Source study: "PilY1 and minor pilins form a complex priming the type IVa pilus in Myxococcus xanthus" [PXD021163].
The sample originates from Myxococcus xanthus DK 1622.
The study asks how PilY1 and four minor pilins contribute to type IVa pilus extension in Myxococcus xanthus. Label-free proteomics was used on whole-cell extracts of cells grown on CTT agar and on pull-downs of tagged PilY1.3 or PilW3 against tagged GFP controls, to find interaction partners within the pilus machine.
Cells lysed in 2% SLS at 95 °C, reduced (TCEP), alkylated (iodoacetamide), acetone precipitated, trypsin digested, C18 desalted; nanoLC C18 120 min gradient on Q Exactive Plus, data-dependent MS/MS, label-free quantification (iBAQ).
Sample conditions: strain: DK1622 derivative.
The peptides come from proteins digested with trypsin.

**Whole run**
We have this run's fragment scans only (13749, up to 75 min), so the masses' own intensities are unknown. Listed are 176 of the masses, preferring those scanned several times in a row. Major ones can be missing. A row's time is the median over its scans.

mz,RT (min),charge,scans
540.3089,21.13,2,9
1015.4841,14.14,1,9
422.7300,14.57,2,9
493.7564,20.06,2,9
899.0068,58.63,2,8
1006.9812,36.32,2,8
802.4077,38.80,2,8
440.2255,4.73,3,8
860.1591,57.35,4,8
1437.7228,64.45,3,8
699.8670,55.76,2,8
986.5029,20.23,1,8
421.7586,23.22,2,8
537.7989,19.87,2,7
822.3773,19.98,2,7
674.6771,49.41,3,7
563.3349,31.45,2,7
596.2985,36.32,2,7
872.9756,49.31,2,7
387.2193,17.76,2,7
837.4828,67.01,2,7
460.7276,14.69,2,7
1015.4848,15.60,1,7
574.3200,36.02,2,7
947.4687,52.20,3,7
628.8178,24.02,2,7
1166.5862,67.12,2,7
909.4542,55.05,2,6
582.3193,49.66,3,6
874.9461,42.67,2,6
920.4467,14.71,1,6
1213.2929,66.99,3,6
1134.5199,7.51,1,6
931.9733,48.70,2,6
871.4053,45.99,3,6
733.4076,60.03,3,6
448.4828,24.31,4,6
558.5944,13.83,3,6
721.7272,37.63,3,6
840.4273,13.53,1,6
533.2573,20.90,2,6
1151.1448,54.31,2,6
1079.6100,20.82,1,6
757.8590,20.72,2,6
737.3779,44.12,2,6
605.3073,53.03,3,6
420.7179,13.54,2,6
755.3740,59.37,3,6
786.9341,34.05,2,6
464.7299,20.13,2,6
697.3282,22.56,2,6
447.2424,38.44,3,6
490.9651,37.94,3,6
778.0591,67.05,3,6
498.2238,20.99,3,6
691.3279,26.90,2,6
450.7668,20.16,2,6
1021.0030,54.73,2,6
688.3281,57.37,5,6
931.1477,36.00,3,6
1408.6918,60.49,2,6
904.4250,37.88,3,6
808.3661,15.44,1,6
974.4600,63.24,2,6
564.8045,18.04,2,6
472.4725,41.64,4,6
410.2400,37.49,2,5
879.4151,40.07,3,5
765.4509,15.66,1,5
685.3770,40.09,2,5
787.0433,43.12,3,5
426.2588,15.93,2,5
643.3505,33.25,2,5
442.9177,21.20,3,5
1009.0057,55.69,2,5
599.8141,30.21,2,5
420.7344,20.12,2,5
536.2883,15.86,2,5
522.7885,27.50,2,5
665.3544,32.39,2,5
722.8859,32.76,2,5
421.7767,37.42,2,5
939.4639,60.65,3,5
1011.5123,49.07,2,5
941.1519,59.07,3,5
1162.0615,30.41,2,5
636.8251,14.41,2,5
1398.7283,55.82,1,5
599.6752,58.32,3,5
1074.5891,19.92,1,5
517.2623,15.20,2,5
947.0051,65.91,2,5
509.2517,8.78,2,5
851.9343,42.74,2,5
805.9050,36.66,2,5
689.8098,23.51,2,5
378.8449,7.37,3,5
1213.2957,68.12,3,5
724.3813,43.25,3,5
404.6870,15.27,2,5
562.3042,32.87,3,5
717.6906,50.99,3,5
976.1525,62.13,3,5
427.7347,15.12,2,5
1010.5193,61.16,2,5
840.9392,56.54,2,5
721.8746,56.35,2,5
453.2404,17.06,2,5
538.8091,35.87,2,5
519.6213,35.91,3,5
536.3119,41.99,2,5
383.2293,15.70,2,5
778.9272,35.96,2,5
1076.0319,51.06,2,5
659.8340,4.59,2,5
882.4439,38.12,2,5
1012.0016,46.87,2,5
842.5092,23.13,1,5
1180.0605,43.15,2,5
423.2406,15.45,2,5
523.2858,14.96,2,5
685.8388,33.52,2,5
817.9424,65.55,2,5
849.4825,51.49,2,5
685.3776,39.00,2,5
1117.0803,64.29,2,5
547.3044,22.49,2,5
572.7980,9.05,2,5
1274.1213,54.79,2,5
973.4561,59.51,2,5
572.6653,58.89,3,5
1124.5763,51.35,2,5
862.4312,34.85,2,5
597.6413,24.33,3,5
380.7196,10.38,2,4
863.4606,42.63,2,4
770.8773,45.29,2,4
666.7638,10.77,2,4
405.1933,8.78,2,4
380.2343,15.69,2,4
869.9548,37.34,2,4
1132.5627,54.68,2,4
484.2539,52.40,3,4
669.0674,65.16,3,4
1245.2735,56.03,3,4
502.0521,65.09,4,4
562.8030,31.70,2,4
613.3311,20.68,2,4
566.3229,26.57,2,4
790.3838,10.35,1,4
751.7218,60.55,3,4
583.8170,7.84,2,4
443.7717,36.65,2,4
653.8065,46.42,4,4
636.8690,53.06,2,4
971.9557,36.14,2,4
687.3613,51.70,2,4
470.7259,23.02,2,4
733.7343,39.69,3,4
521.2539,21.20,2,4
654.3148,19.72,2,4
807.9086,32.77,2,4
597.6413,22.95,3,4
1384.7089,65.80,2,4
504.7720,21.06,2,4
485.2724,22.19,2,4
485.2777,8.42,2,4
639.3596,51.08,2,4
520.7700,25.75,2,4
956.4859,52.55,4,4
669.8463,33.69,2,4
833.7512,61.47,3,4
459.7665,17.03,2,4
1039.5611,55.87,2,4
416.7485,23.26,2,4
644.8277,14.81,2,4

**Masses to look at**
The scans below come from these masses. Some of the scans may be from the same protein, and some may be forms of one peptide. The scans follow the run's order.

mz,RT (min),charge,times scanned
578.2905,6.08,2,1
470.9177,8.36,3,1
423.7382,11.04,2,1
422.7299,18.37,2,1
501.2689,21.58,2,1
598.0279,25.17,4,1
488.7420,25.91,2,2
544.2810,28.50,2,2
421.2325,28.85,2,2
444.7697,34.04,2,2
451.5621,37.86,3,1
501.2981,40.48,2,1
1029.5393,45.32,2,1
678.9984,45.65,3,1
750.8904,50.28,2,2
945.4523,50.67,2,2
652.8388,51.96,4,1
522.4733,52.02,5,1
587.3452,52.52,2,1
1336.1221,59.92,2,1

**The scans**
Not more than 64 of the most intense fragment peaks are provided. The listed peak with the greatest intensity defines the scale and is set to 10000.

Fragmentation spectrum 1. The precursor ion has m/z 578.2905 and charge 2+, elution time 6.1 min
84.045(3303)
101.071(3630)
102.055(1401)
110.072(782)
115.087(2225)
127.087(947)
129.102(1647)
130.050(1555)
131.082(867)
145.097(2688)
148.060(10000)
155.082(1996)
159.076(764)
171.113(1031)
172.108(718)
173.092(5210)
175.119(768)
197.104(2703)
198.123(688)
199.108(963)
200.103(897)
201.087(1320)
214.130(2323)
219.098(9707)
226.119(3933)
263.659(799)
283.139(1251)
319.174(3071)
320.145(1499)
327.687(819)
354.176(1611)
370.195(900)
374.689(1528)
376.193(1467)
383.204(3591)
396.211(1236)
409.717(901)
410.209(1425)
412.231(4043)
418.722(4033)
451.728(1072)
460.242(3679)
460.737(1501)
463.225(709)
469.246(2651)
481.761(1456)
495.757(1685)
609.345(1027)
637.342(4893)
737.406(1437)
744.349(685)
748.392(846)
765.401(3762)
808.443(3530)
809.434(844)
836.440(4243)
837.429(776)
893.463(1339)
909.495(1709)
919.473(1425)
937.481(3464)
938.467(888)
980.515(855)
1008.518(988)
Matched peaks:
m/z 148.060: y1
m/z 219.098: y2
m/z 320.145: y3
m/z 744.349: y7
m/z 214.130: b2
m/z 412.231: b4
m/z 637.342: b6
m/z 319.174: b6 2+
m/z 765.401: b7
m/z 383.204: b7 2+
m/z 836.440: b8
m/z 418.722: b8 2+
m/z 937.481: b9
m/z 469.246: b9 2+
m/z 1008.518: b10
m/z 130.050: y1-H2O
m/z 201.087: y2-H2O
m/z 197.104: b2-NH3
m/z 374.689: b7-NH3 2+
m/z 409.717: b8-H2O 2+
m/z 410.209: b8-NH3 2+
m/z 919.473: b9-H2O
m/z 460.242: b9-H2O 2+
m/z 460.737: b9-NH3 2+
m/z 495.757: b10-H2O 2+
m/z 609.345: a6
m/z 737.406: a7
m/z 808.443: a8
m/z 909.495: a9
m/z 145.097: internal AT-CO
m/z 155.082: internal AT-H2O
m/z 171.113: internal PT-CO
m/z 172.108: internal QA-CO
m/z 173.092: internal AT
m/z 198.123: internal PQ-CO
m/z 199.108: internal PT
m/z 200.103: internal QA
m/z 226.119: internal PQ
m/z 354.176: internal PQQ
m/z 84.045: Imm-E-H2O
m/z 101.071: Imm-Q
m/z 102.055: Imm-E
Putative peptide: GRPTPQQATAE (99%)

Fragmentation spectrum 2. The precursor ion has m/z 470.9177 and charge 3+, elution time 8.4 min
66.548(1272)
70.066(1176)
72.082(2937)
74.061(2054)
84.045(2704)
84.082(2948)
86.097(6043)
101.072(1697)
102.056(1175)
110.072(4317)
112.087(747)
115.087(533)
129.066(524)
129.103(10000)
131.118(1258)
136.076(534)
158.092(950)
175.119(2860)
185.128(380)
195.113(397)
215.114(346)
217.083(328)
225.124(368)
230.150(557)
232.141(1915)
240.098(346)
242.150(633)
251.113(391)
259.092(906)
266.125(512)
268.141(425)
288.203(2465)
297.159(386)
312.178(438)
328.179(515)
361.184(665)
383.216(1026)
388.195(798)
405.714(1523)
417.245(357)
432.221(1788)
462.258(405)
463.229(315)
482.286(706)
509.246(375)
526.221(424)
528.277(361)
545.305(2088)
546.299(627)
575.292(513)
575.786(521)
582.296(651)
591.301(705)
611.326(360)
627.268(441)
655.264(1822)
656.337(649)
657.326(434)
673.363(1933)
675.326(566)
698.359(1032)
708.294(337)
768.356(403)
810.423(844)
Matched peaks:
m/z 175.119: y1
m/z 232.141: y2
m/z 361.184: y3
m/z 432.221: y4
m/z 545.305: y5
m/z 673.363: y6
m/z 810.423: y7
m/z 405.714: y7 2+
m/z 462.258: y8 2+
m/z 591.301: y10 2+
m/z 230.150: b2
m/z 158.092: y1-NH3
m/z 215.114: y2-NH3
m/z 528.277: y5-NH3
m/z 656.337: y6-NH3
m/z 328.179: y6-H2O 2+
m/z 582.296: y10-H2O 2+
m/z 74.061: a1
m/z 185.128: internal LA
m/z 242.150: internal QL
m/z 259.092: internal EE
m/z 266.125: internal HQ
m/z 84.045: Imm-E-H2O
m/z 84.082: Imm-K-NH3
m/z 86.097: Imm-L/I
m/z 101.072: Imm-Q
m/z 102.056: Imm-E
m/z 110.072: Imm-H
m/z 112.087: Imm-R-NH3
Putative peptide: TKEEIHQLAEGR (99%)

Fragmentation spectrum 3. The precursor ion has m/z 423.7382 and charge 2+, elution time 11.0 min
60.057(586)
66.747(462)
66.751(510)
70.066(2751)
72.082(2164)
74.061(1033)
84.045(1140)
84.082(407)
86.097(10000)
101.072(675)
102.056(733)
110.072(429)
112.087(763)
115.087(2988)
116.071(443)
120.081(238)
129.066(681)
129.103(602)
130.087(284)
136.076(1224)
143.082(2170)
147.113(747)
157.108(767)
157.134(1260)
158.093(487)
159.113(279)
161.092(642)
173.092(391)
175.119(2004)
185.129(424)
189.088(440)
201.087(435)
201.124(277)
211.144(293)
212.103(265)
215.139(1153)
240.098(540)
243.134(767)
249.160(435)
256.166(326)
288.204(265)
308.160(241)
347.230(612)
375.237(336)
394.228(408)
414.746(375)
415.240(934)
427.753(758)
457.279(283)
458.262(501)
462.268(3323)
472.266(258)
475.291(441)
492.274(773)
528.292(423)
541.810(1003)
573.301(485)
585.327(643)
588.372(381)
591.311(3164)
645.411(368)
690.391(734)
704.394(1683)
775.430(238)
Matched peaks:
m/z 175.119: y1
m/z 375.237: y3
m/z 462.268: y4
m/z 591.311: y5
m/z 704.394: y6
m/z 775.430: y7
m/z 143.082: b2
m/z 256.166: b3
m/z 157.108: y1-H2O
m/z 158.093: y1-NH3
m/z 573.301: y5-H2O
m/z 115.087: a2
m/z 157.134: internal AL-CO
m/z 161.092: internal ST-CO
m/z 185.129: internal AL
m/z 189.088: internal ST
m/z 201.124: internal TV
m/z 215.139: internal LE-CO
m/z 243.134: internal LE
m/z 72.082: Imm-V
m/z 74.061: Imm-T
m/z 84.045: Imm-E-H2O
m/z 86.097: Imm-L/I
m/z 102.056: Imm-E
m/z 112.087: Imm-R-NH3
Putative peptide: AALESTVR (99%)

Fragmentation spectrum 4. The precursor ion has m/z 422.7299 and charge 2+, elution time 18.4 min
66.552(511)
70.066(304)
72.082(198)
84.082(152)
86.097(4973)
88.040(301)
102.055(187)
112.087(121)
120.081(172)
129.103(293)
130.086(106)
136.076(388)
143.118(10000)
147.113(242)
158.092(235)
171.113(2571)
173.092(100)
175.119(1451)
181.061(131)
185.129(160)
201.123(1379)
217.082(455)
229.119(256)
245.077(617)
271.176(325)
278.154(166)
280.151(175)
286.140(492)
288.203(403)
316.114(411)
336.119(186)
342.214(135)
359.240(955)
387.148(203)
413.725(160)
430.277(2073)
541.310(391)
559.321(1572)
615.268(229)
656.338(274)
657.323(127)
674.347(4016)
Matched peaks:
m/z 175.119: y1
m/z 288.203: y2
m/z 359.240: y3
m/z 430.277: y4
m/z 559.321: y5
m/z 674.347: y6
m/z 171.113: b2
m/z 286.140: b3
m/z 158.092: y1-NH3
m/z 271.176: y2-NH3
m/z 342.214: y3-NH3
m/z 541.310: y5-H2O
m/z 656.338: y6-H2O
m/z 657.323: y6-NH3
m/z 143.118: a2
m/z 413.725: precursor-H2O 2+
m/z 185.129: internal AL
m/z 201.123: internal LD-CO
m/z 217.082: internal DE-CO
m/z 229.119: internal LD
m/z 245.077: internal DE
m/z 316.114: internal DEA
m/z 387.148: internal DEAA
m/z 86.097: Imm-L/I
m/z 88.040: Imm-D
m/z 102.055: Imm-E
m/z 112.087: Imm-R-NH3
Putative peptide: GLDEAALR (99%)

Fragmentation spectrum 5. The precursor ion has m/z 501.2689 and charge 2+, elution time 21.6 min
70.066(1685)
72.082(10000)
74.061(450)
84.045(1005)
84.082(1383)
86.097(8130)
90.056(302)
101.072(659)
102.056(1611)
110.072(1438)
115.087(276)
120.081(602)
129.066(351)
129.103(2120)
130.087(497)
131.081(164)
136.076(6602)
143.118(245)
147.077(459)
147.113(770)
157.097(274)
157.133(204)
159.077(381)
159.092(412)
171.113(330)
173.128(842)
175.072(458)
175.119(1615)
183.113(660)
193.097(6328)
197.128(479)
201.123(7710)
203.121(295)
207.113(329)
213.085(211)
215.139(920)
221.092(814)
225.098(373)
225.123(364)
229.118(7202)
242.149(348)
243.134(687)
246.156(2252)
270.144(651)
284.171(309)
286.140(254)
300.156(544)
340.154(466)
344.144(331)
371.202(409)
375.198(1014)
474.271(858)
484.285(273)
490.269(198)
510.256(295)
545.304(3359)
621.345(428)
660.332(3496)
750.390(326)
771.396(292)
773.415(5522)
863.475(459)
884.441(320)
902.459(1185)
Matched peaks:
m/z 175.119: y1
m/z 246.156: y2
m/z 375.198: y3
m/z 474.271: y4
m/z 545.304: y5
m/z 660.332: y6
m/z 773.415: y7
m/z 902.459: y8
m/z 229.118: b2
m/z 884.441: y8-H2O
m/z 510.256: b5-H2O
m/z 201.123: a2
m/z 143.118: internal AV-CO
m/z 171.113: internal AV
m/z 215.139: internal EL-CO
m/z 225.123: internal EL-H2O
m/z 243.134: internal EL
m/z 286.140: internal DAV
m/z 300.156: internal LDA
m/z 72.082: Imm-V
m/z 84.045: Imm-E-H2O
m/z 86.097: Imm-L/I
m/z 102.056: Imm-E
Putative peptide: VELDAVEAR (99%)
Looks chimeric with: GYSSLELEHLSHK, 3+, precursor 500.59. Ions: y1 147.113, b2 221.092, y2 284.171, y3 371.202, y4 484.285, y5 621.345, y6 750.390, y7 863.475

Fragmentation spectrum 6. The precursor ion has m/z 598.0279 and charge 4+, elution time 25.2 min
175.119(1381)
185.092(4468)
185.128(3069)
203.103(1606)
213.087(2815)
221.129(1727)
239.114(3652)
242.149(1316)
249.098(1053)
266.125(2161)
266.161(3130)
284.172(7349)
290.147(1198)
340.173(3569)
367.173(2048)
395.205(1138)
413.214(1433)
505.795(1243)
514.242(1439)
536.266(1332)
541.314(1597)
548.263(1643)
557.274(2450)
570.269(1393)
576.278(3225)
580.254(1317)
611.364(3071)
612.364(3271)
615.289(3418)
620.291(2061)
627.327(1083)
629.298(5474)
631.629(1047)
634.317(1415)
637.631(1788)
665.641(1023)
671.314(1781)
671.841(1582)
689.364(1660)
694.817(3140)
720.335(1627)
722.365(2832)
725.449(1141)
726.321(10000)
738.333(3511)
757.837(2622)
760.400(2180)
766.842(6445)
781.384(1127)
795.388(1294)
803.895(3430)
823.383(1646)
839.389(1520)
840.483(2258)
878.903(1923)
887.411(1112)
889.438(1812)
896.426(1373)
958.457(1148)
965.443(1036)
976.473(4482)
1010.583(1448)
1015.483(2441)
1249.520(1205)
Matched peaks:
m/z 284.172: y2
m/z 413.214: y3
m/z 576.278: y4
m/z 689.364: y5
m/z 760.400: y6
m/z 889.438: y7
m/z 976.473: y8
m/z 557.274: y9 2+
m/z 629.298: y11 2+
m/z 694.817: y12 2+
m/z 738.333: y13 2+
m/z 766.842: y14 2+
m/z 823.383: y15 2+
m/z 887.411: y16 2+
m/z 637.631: y17 3+
m/z 671.314: y18 3+
m/z 720.335: y19 3+
m/z 266.161: y2-H2O
m/z 395.205: y3-H2O
m/z 958.457: y8-H2O
m/z 548.263: y9-H2O 2+
m/z 620.291: y11-H2O 2+
m/z 757.837: y14-H2O 2+
m/z 878.903: y16-NH3 2+
m/z 213.087: b2-H2O
m/z 726.321: b6-H2O
m/z 896.426: b8-H2O
m/z 203.103: a2
m/z 185.128: internal AL
m/z 239.114: internal TH
m/z 242.149: internal QL
m/z 266.125: internal HQ
m/z 367.173: internal THQ
m/z 514.242: internal FTHQ
Putative peptide: ETFTHQLGSMGSHSEALYEHK (99%)

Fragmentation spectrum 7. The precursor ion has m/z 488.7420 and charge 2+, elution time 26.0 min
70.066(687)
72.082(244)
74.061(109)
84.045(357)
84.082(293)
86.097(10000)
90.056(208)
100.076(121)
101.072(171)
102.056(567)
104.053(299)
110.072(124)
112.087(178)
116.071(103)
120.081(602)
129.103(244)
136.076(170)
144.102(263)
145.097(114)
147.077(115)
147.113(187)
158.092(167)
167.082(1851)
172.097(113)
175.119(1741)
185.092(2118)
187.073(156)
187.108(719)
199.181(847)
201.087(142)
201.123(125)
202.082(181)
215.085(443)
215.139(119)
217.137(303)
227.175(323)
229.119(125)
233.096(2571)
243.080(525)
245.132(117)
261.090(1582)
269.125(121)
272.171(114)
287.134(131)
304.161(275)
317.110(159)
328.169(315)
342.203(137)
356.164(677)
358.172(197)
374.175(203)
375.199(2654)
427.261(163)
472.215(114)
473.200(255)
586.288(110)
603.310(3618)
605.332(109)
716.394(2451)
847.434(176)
Matched peaks:
m/z 175.119: y1
m/z 304.161: y2
m/z 375.199: y3
m/z 603.310: y5
m/z 716.394: y6
m/z 847.434: y7
m/z 261.090: b2
m/z 374.175: b3
m/z 158.092: y1-NH3
m/z 287.134: y2-NH3
m/z 358.172: y3-NH3
m/z 472.215: y4-H2O
m/z 473.200: y4-NH3
m/z 586.288: y5-NH3
m/z 243.080: b2-H2O
m/z 356.164: b3-H2O
m/z 102.056: a1
m/z 233.096: a2
m/z 187.073: internal DA
m/z 199.181: internal LL-CO
m/z 201.087: internal AE
m/z 201.123: internal LD-CO
m/z 217.137: internal ML-CO
m/z 227.175: internal LL
m/z 229.119: internal LD
m/z 245.132: internal ML
m/z 342.203: internal LLD
m/z 84.045: Imm-E-H2O
m/z 86.097: Imm-L/I
m/z 104.053: Imm-M
m/z 112.087: Imm-R-NH3
Putative peptide: EMLLDAER (99%)

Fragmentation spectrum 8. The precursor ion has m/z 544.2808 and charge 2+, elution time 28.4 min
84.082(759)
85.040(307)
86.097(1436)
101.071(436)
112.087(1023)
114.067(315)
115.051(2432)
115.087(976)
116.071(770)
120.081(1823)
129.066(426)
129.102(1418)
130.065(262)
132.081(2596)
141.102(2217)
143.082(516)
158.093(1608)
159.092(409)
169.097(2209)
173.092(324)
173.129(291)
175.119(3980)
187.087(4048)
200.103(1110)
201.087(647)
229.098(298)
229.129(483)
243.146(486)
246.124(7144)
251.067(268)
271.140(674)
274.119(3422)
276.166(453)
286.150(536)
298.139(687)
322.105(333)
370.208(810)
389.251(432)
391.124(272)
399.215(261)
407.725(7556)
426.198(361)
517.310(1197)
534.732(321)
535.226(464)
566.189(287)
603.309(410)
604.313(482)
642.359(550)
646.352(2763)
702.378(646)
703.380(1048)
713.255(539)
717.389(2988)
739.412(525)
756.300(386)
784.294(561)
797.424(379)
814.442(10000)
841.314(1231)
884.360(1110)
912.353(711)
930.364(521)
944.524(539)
Matched peaks:
m/z 175.119: y1
m/z 276.166: y2
m/z 389.251: y3
m/z 517.310: y4
m/z 646.352: y5
m/z 717.389: y6
m/z 814.442: y7
m/z 407.725: y7 2+
m/z 274.119: b2
m/z 158.093: y1-NH3
m/z 399.215: y7-NH3 2+
m/z 246.124: a2
m/z 141.102: internal PA-CO
m/z 169.097: internal PA
m/z 173.092: internal AE-CO
m/z 201.087: internal AE
m/z 298.139: internal PAE
m/z 426.198: internal PAEQ
m/z 86.097: Imm-L/I
m/z 101.071: Imm-Q
m/z 112.087: Imm-R-NH3
m/z 159.092: Imm-W
Putative peptide: SWPAEQLTR (99%)
Looks chimeric with: AAGAIVEEIGR, 2+, precursor 543.30. Ions: b2 143.082, b3 200.103, b4 271.140, y5 603.309, y6 702.378

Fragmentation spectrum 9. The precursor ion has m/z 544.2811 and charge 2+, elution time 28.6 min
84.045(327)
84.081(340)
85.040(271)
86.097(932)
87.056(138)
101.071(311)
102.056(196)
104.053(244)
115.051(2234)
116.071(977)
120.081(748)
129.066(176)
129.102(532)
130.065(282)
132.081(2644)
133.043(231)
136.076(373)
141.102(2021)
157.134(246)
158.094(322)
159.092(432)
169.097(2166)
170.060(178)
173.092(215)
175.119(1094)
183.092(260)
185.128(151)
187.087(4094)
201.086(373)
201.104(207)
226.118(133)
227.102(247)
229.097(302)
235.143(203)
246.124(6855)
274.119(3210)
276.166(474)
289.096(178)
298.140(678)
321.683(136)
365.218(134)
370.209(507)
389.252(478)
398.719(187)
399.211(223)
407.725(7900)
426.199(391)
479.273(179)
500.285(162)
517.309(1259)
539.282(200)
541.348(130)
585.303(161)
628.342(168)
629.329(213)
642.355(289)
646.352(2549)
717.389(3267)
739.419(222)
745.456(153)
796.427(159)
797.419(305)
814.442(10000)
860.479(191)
The same precursor as scan 8 and at about the same time. Recurring here: scan 8's y1, y2, y3, y4, y5, y6, y7 and y7 2+.
Matched peaks:
m/z 175.119: y1
m/z 276.166: y2
m/z 389.252: y3
m/z 517.309: y4
m/z 646.352: y5
m/z 717.389: y6
m/z 814.442: y7
m/z 407.725: y7 2+
m/z 274.119: b2
m/z 158.094: y1-NH3
m/z 500.285: y4-NH3
m/z 628.342: y5-H2O
m/z 629.329: y5-NH3
m/z 796.427: y7-H2O
m/z 797.419: y7-NH3
m/z 398.719: y7-H2O 2+
m/z 399.211: y7-NH3 2+
m/z 246.124: a2
m/z 141.102: internal PA-CO
m/z 169.097: internal PA
m/z 173.092: internal AE-CO
m/z 201.086: internal AE
m/z 298.140: internal PAE
m/z 426.199: internal PAEQ
m/z 539.282: internal PAEQL
m/z 84.045: Imm-E-H2O
m/z 86.097: Imm-L/I
m/z 101.071: Imm-Q
m/z 102.056: Imm-E
m/z 159.092: Imm-W
Putative peptide: SWPAEQLTR (99%)

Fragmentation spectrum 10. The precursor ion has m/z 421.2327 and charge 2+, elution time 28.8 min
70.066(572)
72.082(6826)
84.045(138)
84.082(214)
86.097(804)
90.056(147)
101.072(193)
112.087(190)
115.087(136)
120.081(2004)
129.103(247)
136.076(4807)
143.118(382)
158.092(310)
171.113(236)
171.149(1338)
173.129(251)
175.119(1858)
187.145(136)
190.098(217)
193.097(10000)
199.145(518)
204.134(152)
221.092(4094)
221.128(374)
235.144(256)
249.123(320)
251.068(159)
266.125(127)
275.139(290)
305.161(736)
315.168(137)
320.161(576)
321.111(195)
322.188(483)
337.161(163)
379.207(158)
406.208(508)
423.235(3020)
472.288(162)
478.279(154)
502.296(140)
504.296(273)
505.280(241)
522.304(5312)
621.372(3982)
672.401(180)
Matched peaks:
m/z 175.119: y1
m/z 322.188: y2
m/z 423.235: y3
m/z 522.304: y4
m/z 621.372: y5
m/z 221.092: b2
m/z 320.161: b3
m/z 158.092: y1-NH3
m/z 305.161: y2-NH3
m/z 406.208: y3-NH3
m/z 504.296: y4-H2O
m/z 505.280: y4-NH3
m/z 193.097: a2
m/z 171.149: internal VV-CO
m/z 199.145: internal VV
m/z 221.128: internal TF-CO
m/z 249.123: internal TF
m/z 72.082: Imm-V
m/z 112.087: Imm-R-NH3
m/z 120.081: Imm-F
m/z 136.076: Imm-Y
Putative peptide: GYVVTFR (99%)

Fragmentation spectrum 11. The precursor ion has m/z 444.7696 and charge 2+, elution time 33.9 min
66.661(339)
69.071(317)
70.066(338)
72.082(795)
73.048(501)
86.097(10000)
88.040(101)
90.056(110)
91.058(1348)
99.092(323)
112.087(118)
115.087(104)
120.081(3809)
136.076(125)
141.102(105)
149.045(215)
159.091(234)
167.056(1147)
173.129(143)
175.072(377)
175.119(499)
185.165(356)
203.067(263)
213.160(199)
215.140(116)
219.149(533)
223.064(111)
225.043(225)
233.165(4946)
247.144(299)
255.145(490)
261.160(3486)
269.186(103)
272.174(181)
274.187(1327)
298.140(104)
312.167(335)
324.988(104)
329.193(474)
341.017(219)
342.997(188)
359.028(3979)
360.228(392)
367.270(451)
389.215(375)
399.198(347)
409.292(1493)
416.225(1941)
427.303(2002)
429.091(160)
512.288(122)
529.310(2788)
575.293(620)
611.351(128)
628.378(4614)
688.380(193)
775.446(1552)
Matched peaks:
m/z 175.119: y1
m/z 272.174: y2
m/z 329.193: y3
m/z 416.225: y4
m/z 529.310: y5
m/z 628.378: y6
m/z 775.446: y7
m/z 261.160: b2
m/z 360.228: b3
m/z 255.145: y2-NH3
m/z 312.167: y3-NH3
m/z 399.198: y4-NH3
m/z 512.288: y5-NH3
m/z 611.351: y6-NH3
m/z 233.165: a2
m/z 185.165: internal VL-CO
m/z 213.160: internal VL
m/z 219.149: internal FV-CO
m/z 247.144: internal FV
m/z 70.066: Imm-P
m/z 72.082: Imm-V
m/z 86.097: Imm-L/I
m/z 112.087: Imm-R-NH3
m/z 120.081: Imm-F
Putative peptide: IFVLSGPR (99%)

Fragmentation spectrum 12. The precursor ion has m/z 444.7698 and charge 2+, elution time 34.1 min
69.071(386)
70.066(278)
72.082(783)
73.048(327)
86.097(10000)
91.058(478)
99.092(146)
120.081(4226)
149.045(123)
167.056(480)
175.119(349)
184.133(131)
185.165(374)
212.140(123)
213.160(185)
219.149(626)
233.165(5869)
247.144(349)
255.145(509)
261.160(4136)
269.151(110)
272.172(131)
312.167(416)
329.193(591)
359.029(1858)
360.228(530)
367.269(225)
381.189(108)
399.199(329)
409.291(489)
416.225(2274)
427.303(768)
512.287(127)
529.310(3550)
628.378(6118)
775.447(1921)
The same precursor as scan 11 and at about the same time. The peaks in common include that scan's b3, y1, y2, y3, y4, y5, y6 and y7.
Matched peaks:
m/z 175.119: y1
m/z 272.172: y2
m/z 329.193: y3
m/z 416.225: y4
m/z 529.310: y5
m/z 628.378: y6
m/z 775.447: y7
m/z 261.160: b2
m/z 360.228: b3
m/z 255.145: y2-NH3
m/z 312.167: y3-NH3
m/z 399.199: y4-NH3
m/z 512.287: y5-NH3
m/z 233.165: a2
m/z 185.165: internal VL-CO
m/z 213.160: internal VL
m/z 219.149: internal FV-CO
m/z 247.144: internal FV
m/z 70.066: Imm-P
m/z 72.082: Imm-V
m/z 86.097: Imm-L/I
m/z 120.081: Imm-F
Putative peptide: IFVLSGPR (99%)

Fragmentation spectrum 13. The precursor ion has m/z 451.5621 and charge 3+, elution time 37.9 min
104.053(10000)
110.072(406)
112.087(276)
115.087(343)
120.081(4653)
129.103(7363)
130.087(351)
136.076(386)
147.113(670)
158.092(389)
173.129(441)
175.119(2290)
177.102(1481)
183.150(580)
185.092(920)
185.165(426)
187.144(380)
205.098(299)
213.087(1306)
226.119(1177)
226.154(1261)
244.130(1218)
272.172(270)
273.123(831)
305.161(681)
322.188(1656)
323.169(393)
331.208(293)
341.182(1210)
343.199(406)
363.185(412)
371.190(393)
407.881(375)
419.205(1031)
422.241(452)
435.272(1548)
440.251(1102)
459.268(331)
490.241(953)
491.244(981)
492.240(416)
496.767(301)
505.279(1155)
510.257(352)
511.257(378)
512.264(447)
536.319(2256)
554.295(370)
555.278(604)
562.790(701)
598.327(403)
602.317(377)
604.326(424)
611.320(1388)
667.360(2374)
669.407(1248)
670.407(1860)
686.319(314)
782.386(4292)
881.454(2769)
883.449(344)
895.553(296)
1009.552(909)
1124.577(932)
Matched peaks:
m/z 175.119: y1
m/z 322.188: y2
m/z 435.272: y3
m/z 536.319: y4
m/z 667.360: y5
m/z 782.386: y6
m/z 881.454: y7
m/z 1009.552: y8
m/z 505.279: y8 2+
m/z 1124.577: y9
m/z 562.790: y9 2+
m/z 611.320: y10 2+
m/z 407.881: y10 3+
m/z 686.319: b6
m/z 158.092: y1-NH3
m/z 305.161: y2-NH3
m/z 496.767: y8-NH3 2+
m/z 602.317: y10-H2O 2+
m/z 185.092: internal PD-CO
m/z 213.087: internal PD
m/z 244.130: internal DK
m/z 341.182: internal PDK
m/z 343.199: internal DKV
m/z 440.251: internal PDKV
m/z 555.278: internal PDKVD
m/z 104.053: Imm-M
m/z 112.087: Imm-R-NH3
m/z 120.081: Imm-F
Putative peptide: MPDKVDMTIFR (99%)
Looks chimeric with: RFDALTSLPKPIQGVR, 4+, precursor 450.26. Ions: y3 331.208, b3 419.205, y4 459.268, b4 490.241, y6 669.407

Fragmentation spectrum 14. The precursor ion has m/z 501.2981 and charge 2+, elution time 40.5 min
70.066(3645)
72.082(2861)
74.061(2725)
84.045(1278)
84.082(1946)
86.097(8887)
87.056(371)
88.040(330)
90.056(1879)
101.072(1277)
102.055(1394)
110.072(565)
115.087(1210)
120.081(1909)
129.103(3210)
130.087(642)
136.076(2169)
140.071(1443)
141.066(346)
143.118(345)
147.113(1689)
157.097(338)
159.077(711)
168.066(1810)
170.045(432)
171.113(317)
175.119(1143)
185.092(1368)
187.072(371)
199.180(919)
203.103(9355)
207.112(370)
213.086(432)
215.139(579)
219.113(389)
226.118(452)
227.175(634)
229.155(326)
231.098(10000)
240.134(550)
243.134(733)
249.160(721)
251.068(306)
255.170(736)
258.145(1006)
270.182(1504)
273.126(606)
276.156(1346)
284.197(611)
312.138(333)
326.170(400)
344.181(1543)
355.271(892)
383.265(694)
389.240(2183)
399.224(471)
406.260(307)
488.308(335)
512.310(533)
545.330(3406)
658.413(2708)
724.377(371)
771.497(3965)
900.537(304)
Matched peaks:
m/z 147.113: y1
m/z 276.156: y2
m/z 389.240: y3
m/z 488.308: y4
m/z 545.330: y5
m/z 658.413: y6
m/z 771.497: y7
m/z 900.537: y8
m/z 231.098: b2
m/z 344.181: b3
m/z 129.103: y1-H2O
m/z 130.087: y1-NH3
m/z 258.145: y2-H2O
m/z 213.086: b2-H2O
m/z 326.170: b3-H2O
m/z 74.061: a1
m/z 203.103: a2
m/z 143.118: internal LG-CO
m/z 157.097: internal GV
m/z 171.113: internal LG
m/z 199.180: internal LL-CO
m/z 215.139: internal EL-CO
m/z 227.175: internal LL
m/z 243.134: internal EL
m/z 270.182: internal LGV
m/z 284.197: internal LLG
m/z 383.265: internal LLGV
m/z 399.224: internal GVLE
m/z 72.082: Imm-V
m/z 84.045: Imm-E-H2O
m/z 84.082: Imm-K-NH3
m/z 86.097: Imm-L/I
m/z 102.055: Imm-E
Putative peptide: TELLGVLEK (99%)

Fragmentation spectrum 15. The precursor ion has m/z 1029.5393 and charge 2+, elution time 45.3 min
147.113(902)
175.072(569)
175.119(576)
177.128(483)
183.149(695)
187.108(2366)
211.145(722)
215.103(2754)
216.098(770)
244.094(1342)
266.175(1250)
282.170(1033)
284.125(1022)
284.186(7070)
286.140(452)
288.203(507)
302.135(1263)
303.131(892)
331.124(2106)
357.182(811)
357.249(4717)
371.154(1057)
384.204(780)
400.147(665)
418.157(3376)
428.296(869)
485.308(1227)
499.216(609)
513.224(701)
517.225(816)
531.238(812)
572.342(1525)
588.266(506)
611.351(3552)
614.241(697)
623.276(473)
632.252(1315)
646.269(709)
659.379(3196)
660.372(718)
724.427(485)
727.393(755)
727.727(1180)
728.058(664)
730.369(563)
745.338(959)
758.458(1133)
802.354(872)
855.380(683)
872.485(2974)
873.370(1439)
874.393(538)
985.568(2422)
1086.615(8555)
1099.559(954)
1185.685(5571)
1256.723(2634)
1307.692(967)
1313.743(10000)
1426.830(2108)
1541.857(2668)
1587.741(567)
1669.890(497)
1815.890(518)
Matched peaks:
m/z 147.113: y1
m/z 357.249: y3
m/z 485.308: y5
m/z 572.342: y6
m/z 659.379: y7
m/z 872.485: y9
m/z 985.568: y10
m/z 1086.615: y11
m/z 1185.685: y12
m/z 1256.723: y13
m/z 1313.743: y14
m/z 1426.830: y15
m/z 1541.857: y16
m/z 215.103: b2
m/z 302.135: b3
m/z 517.225: b5
m/z 632.252: b6
m/z 745.338: b7
m/z 802.354: b8
m/z 284.125: b3-H2O
m/z 371.154: b4-H2O
m/z 499.216: b5-H2O
m/z 614.241: b6-H2O
m/z 855.380: b9-H2O
m/z 187.108: a2
m/z 175.072: internal SS
m/z 183.149: internal PI-CO
m/z 211.145: internal PI
m/z 216.098: internal SQ
m/z 244.094: internal QD
m/z 286.140: internal DLG
m/z 303.131: internal SSQ
m/z 331.124: internal SQD
m/z 418.157: internal SSQD
Putative peptide: DVSSQDLGAVTLNVSSGAPIK (99%)

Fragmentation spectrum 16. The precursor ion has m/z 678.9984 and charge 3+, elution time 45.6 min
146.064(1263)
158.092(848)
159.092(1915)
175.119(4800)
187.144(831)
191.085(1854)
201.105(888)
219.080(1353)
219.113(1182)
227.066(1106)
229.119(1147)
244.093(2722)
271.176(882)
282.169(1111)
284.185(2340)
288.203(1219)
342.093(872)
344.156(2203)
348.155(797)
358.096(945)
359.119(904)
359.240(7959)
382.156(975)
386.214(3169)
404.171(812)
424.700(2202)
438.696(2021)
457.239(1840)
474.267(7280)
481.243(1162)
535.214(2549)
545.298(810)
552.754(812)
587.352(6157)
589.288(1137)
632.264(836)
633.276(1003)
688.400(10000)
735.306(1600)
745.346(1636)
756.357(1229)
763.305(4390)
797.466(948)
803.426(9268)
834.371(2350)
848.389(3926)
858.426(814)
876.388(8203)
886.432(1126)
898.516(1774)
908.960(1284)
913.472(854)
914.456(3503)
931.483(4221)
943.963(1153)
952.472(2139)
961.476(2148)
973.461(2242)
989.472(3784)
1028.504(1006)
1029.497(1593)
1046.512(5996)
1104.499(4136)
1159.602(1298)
Matched peaks:
m/z 175.119: y1
m/z 288.203: y2
m/z 359.240: y3
m/z 474.267: y4
m/z 587.352: y5
m/z 688.400: y6
m/z 803.426: y7
m/z 931.483: y8
m/z 1046.512: y9
m/z 1159.602: y10
m/z 908.960: y15 2+
m/z 952.472: y16 2+
m/z 219.080: b2
m/z 535.214: b4
m/z 632.264: b5
m/z 763.305: b6
m/z 382.156: b6 2+
m/z 876.388: b7
m/z 438.696: b7 2+
m/z 989.472: b8
m/z 1104.499: b9
m/z 552.754: b9 2+
m/z 158.092: y1-NH3
m/z 271.176: y2-NH3
m/z 457.239: y4-NH3
m/z 913.472: y8-H2O
m/z 914.456: y8-NH3
m/z 1028.504: y9-H2O
m/z 943.963: y16-NH3 2+
m/z 191.085: a2
m/z 735.306: a6
m/z 848.389: a7
m/z 961.476: a8
m/z 229.119: internal LD
m/z 244.093: internal DQ
m/z 359.119: internal DQD
m/z 404.171: internal SC[+57.0215]R
Putative peptide: MSC[+57.0215]RPMLLDQDTLDALR (99%)
Looks chimeric with: FAELTNALIPGGR, 2+, precursor 679.88. Ions: b2 219.113, b3 348.155, y4 386.214, y8 797.466, y9 898.516

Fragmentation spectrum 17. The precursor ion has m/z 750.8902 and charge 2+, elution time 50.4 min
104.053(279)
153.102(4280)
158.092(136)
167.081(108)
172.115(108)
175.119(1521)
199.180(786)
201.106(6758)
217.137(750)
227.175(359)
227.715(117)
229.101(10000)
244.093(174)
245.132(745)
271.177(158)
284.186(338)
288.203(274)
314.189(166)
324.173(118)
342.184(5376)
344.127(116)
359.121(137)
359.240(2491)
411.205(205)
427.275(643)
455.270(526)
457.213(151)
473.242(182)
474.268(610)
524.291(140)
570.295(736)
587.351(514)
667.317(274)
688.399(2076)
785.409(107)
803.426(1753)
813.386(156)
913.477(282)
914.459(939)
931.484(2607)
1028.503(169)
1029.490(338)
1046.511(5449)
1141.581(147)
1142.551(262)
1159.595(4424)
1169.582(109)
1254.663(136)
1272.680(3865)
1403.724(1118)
Compared with scan 16, this peptide measures about 534.21 Da lighter. The peaks in common include scan 16's y3, y4, y5, y6, y7, y8, y9 and y10. Shifted by that mass: that scan's b6 to 229.101 (b2 here), b7 to 342.184 (b3 here), b8 to 455.270 (b4 here), b9 to 570.295 (b5 here).
Matched peaks:
m/z 175.119: y1
m/z 288.203: y2
m/z 359.240: y3
m/z 474.268: y4
m/z 587.351: y5
m/z 688.399: y6
m/z 803.426: y7
m/z 931.484: y8
m/z 1046.511: y9
m/z 1159.595: y10
m/z 1272.680: y11
m/z 1403.724: y12
m/z 229.101: b2
m/z 342.184: b3
m/z 455.270: b4
m/z 570.295: b5
m/z 813.386: b7
m/z 158.092: y1-NH3
m/z 271.177: y2-NH3
m/z 785.409: y7-H2O
m/z 913.477: y8-H2O
m/z 914.459: y8-NH3
m/z 1028.503: y9-H2O
m/z 1029.490: y9-NH3
m/z 1141.581: y10-H2O
m/z 1254.663: y11-H2O
m/z 324.173: b3-H2O
m/z 201.106: a2
m/z 314.189: a3
m/z 427.275: a4
m/z 199.180: internal LL-CO
m/z 217.137: internal ML-CO
m/z 227.175: internal LL
m/z 244.093: internal DQ
m/z 245.132: internal ML
m/z 359.121: internal DQD
m/z 473.242: internal MLLD
m/z 104.053: Imm-M
Putative peptide: PMLLDQDTLDALR (99%)

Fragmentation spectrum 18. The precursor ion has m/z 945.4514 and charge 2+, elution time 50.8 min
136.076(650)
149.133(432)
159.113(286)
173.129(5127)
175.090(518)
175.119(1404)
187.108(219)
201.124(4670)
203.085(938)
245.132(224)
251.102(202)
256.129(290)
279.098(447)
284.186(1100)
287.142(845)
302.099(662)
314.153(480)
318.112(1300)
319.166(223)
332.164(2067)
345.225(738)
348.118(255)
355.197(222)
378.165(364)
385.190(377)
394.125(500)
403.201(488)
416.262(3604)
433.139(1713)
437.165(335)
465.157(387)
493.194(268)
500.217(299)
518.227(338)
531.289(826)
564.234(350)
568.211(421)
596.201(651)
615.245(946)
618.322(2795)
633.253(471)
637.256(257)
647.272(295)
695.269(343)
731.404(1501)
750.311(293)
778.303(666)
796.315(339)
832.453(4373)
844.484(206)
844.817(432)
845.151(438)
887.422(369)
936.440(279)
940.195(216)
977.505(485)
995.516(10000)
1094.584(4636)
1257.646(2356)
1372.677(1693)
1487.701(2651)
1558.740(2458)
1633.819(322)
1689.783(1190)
Matched peaks:
m/z 175.119: y1
m/z 345.225: y3
m/z 416.262: y4
m/z 531.289: y5
m/z 618.322: y6
m/z 731.404: y7
m/z 832.453: y8
m/z 995.516: y9
m/z 1094.584: y10
m/z 1257.646: y11
m/z 1372.677: y12
m/z 1487.701: y13
m/z 1558.740: y14
m/z 1689.783: y15
m/z 201.124: b2
m/z 332.164: b3
m/z 403.201: b4
m/z 518.227: b5
m/z 633.253: b6
m/z 796.315: b7
m/z 977.505: y9-H2O
m/z 314.153: b3-H2O
m/z 385.190: b4-H2O
m/z 500.217: b5-H2O
m/z 615.245: b6-H2O
m/z 778.303: b7-H2O
m/z 173.129: a2
m/z 936.440: precursor-H2O 2+
m/z 175.090: internal MA-CO
m/z 203.085: internal MA
m/z 245.132: internal IM
m/z 251.102: internal DY-CO
m/z 279.098: internal DY
m/z 302.099: internal ADD
m/z 318.112: internal MAD
m/z 378.165: internal DYV
m/z 394.125: internal DDY
m/z 433.139: internal MADD
m/z 493.194: internal DDYV
m/z 136.076: Imm-Y
Putative peptide: SIMADDYVYTISDAGLR (99%)

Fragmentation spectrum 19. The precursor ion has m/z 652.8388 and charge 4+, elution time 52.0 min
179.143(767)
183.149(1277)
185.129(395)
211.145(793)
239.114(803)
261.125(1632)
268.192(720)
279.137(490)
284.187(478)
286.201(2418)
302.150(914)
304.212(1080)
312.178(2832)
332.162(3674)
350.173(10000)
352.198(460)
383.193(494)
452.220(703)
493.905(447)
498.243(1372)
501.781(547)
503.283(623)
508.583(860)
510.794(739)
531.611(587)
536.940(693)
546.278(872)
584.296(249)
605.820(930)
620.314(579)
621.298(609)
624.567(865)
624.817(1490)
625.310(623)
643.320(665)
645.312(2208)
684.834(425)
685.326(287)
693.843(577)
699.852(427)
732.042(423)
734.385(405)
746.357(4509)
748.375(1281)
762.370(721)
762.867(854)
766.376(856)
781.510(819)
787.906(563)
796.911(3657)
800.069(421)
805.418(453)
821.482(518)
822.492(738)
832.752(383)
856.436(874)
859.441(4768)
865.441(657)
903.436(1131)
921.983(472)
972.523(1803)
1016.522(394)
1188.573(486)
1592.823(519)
Matched peaks:
m/z 312.178: y2
m/z 498.243: y4
m/z 645.312: y5
m/z 746.357: y6
m/z 859.441: y7
m/z 972.523: y8
m/z 605.820: y10 2+
m/z 1592.823: y14
m/z 796.911: y14 2+
m/z 531.611: y14 3+
m/z 865.441: y15 2+
m/z 921.983: y16 2+
m/z 732.042: y19 3+
m/z 800.069: y21 3+
m/z 624.567: y22 4+
m/z 211.145: b2
m/z 766.376: b7
m/z 1016.522: b9
m/z 699.852: b13 2+
m/z 546.278: b15 3+
m/z 787.906: y14-H2O 2+
m/z 856.436: y15-H2O 2+
m/z 183.149: a2
m/z 239.114: internal TH
m/z 302.150: internal PGF
m/z 352.198: internal THL
m/z 383.193: internal PLGD
m/z 621.298: internal PLGDTH
m/z 624.817: y22 4+ 13C
Putative peptide: IPGFSTYIHPLGDTHLLTFGEHR (99%)

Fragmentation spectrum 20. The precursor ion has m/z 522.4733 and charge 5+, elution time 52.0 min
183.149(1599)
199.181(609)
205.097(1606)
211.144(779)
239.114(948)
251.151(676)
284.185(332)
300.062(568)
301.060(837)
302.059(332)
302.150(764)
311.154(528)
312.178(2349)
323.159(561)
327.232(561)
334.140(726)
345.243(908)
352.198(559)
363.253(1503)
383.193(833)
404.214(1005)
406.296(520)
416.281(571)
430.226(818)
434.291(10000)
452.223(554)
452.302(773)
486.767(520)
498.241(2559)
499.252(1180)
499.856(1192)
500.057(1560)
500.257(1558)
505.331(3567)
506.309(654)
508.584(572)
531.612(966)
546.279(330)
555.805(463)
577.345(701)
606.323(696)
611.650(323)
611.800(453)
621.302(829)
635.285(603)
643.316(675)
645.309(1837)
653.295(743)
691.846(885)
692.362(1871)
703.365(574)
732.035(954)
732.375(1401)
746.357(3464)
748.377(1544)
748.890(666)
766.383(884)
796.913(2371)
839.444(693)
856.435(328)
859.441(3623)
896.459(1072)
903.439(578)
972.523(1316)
Same neutral mass as scan 19, at another charge and at about the same time. Recurring here: that scan's y4, y5, y6, y7, y8, y14 2+, y14 3+ and y19 3+.
Matched peaks:
m/z 312.178: y2
m/z 498.241: y4
m/z 645.309: y5
m/z 323.159: y5 2+
m/z 746.357: y6
m/z 859.441: y7
m/z 430.226: y7 2+
m/z 972.523: y8
m/z 486.767: y8 2+
m/z 404.214: y10 3+
m/z 691.846: y12 2+
m/z 748.377: y13 2+
m/z 796.913: y14 2+
m/z 531.612: y14 3+
m/z 732.035: y19 3+
m/z 499.856: y22 5+
m/z 211.144: b2
m/z 766.383: b7
m/z 546.279: b15 3+
m/z 856.435: y15-H2O 2+
m/z 183.149: a2
m/z 302.150: internal PGF
m/z 334.140: internal FGE
m/z 352.198: internal THL
m/z 383.193: internal PLGD
m/z 621.302: internal PLGDTH
m/z 653.295: internal PGFSTY
m/z 500.057: y22 5+ 13C
m/z 500.257: y22 5+ 13C2
m/z 732.375: y19 3+ 13C
Putative peptide: IPGFSTYIHPLGDTHLLTFGEHR (99%)

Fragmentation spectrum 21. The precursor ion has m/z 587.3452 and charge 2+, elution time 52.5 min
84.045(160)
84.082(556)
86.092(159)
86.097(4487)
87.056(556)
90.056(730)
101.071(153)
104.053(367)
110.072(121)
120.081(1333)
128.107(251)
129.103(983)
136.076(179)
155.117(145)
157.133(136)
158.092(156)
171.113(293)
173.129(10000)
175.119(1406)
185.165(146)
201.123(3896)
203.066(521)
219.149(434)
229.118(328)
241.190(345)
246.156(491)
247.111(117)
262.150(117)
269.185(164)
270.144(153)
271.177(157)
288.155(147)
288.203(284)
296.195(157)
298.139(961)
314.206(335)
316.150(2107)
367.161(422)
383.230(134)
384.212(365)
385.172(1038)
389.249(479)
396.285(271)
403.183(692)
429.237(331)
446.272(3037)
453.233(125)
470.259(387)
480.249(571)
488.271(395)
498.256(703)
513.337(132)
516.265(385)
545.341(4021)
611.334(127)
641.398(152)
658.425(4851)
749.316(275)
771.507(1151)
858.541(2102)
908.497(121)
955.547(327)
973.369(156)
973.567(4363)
Matched peaks:
m/z 175.119: y1
m/z 288.203: y2
m/z 389.249: y3
m/z 446.272: y4
m/z 545.341: y5
m/z 658.425: y6
m/z 771.507: y7
m/z 858.541: y8
m/z 973.567: y9
m/z 201.123: b2
m/z 316.150: b3
m/z 403.183: b4
m/z 516.265: b5
m/z 158.092: y1-NH3
m/z 271.177: y2-NH3
m/z 641.398: y6-NH3
m/z 298.139: b3-H2O
m/z 385.172: b4-H2O
m/z 498.256: b5-H2O
m/z 611.334: b6-H2O
m/z 173.129: a2
m/z 288.155: a3
m/z 488.271: a5
m/z 203.066: internal DS
m/z 229.118: internal LD
m/z 296.195: internal SLL-H2O
m/z 314.206: internal SLL
m/z 429.237: internal LDSL
m/z 86.097: Imm-L/I
Putative peptide: SLDSLLVGTLR (99%)

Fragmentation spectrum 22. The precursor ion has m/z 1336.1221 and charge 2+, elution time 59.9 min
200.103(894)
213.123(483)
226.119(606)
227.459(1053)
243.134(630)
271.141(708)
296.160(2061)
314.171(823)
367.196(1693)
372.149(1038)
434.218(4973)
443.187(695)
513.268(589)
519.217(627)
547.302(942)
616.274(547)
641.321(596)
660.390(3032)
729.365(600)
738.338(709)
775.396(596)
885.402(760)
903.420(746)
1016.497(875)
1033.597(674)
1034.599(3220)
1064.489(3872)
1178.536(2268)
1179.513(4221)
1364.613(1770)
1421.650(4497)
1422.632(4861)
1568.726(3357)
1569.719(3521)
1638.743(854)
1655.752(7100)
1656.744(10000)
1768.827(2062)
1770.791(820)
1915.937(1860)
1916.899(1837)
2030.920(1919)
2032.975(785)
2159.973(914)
Matched peaks:
m/z 434.218: y3
m/z 547.302: y4
m/z 660.390: y5
m/z 1064.489: y8
m/z 1178.536: y9
m/z 1364.613: y11
m/z 1421.650: y12
m/z 1568.726: y13
m/z 1655.752: y14
m/z 1768.827: y15
m/z 1915.937: y16
m/z 2030.920: y17
m/z 243.134: b2
m/z 314.171: b3
m/z 513.268: b5
m/z 641.321: b6
m/z 903.420: b8
m/z 1016.497: b9
m/z 1638.743: y14-NH3
m/z 296.160: b3-H2O
m/z 367.196: b4-H2O
m/z 738.338: b7-H2O
m/z 885.402: b8-H2O
m/z 200.103: internal AQ
m/z 271.141: internal AAQ
m/z 372.149: internal QQD
m/z 443.187: internal AQQD
m/z 519.217: internal QQDF
m/z 1569.719: y13 13C
m/z 1656.744: y14 13C
Putative peptide: EIAAQQDFISFGSVNC[+57.0215]EDLIC[+57.0215]VR (90%)

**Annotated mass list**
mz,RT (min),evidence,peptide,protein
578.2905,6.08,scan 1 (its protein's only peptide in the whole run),GRPTPQQATAE,peptidylprolyl isomerase (Q1DF34) (rests on one peptide)
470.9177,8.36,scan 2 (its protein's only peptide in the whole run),TKEEIHQLAEGR,sppA (rests on one peptide)
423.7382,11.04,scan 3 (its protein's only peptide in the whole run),AALESTVR,Enoyl-[acyl-carrier-protein] reductase [NADH] (Q1CZK4) (rests on one peptide)
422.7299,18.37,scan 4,GLDEAALR,"Oligopeptide transporter, OPT family (Q1D720)"
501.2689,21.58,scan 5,VELDAVEAR,Uncharacterized protein (Q1DFU8)
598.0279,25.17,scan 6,ETFTHQLGSMGSHSEALYEHK,Lipoprotein (Q1CWT7)
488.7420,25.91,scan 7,EMLLDAER,Lipoprotein (Q1CWT7)
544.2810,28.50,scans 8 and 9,SWPAEQLTR,Lipoprotein (Q1CWT7)
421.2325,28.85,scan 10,GYVVTFR,Lipoprotein (Q1CWT7)
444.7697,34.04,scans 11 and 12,IFVLSGPR,Lipoprotein (Q1CWT7)
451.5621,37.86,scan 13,MPDKVDMTIFR,icd
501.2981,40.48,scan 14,TELLGVLEK,Uncharacterized protein (Q1DFU8)
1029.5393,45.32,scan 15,DVSSQDLGAVTLNVSSGAPIK,"Oligopeptide transporter, OPT family (Q1D720)"
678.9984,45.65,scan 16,MSC[+57.0215]RPMLLDQDTLDALR,agmO
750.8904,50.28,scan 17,PMLLDQDTLDALR,agmO
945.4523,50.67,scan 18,SIMADDYVYTISDAGLR,Lipoprotein (Q1CWT7)
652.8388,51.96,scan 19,IPGFSTYIHPLGDTHLLTFGEHR,Lipoprotein (Q1CWT7)
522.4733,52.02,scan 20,IPGFSTYIHPLGDTHLLTFGEHR,Lipoprotein (Q1CWT7)
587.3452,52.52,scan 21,SLDSLLVGTLR,"Transcriptional regulator, AsnC family (Q1DFS8)"
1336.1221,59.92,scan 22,EIAAQQDFISFGSVNC[+57.0215]EDLIC[+57.0215]VR,agmO

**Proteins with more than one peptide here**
- Scans 4 and 15: 2 peptides of Oligopeptide transporter, OPT family (MXAN_3356, Q1D720). These scans cover residues 527-534 and 558-578 of its 821 residues.
- Scans 5 and 14: 2 peptides of Uncharacterized protein (MXAN_0193, Q1DFU8). These scans cover residues 169-177 and 217-225 of its 367 residues.
- Scans 6, 7, 8, 9, 10, 11, 12, 18, 19 and 20: 7 peptides of Lipoprotein (MXAN_7023, Q1CWT7). These scans cover residues 154-161, 167-175, 187-194, 519-525, 549-571, 597-617 and 692-708 of its 730 residues.
- Scans 16, 17 and 22: 3 peptides of Adventurous gliding motility protein AgmO (agmO, Q1D9B6). These scans cover residues 68-90 and 141-157 of its 184 residues.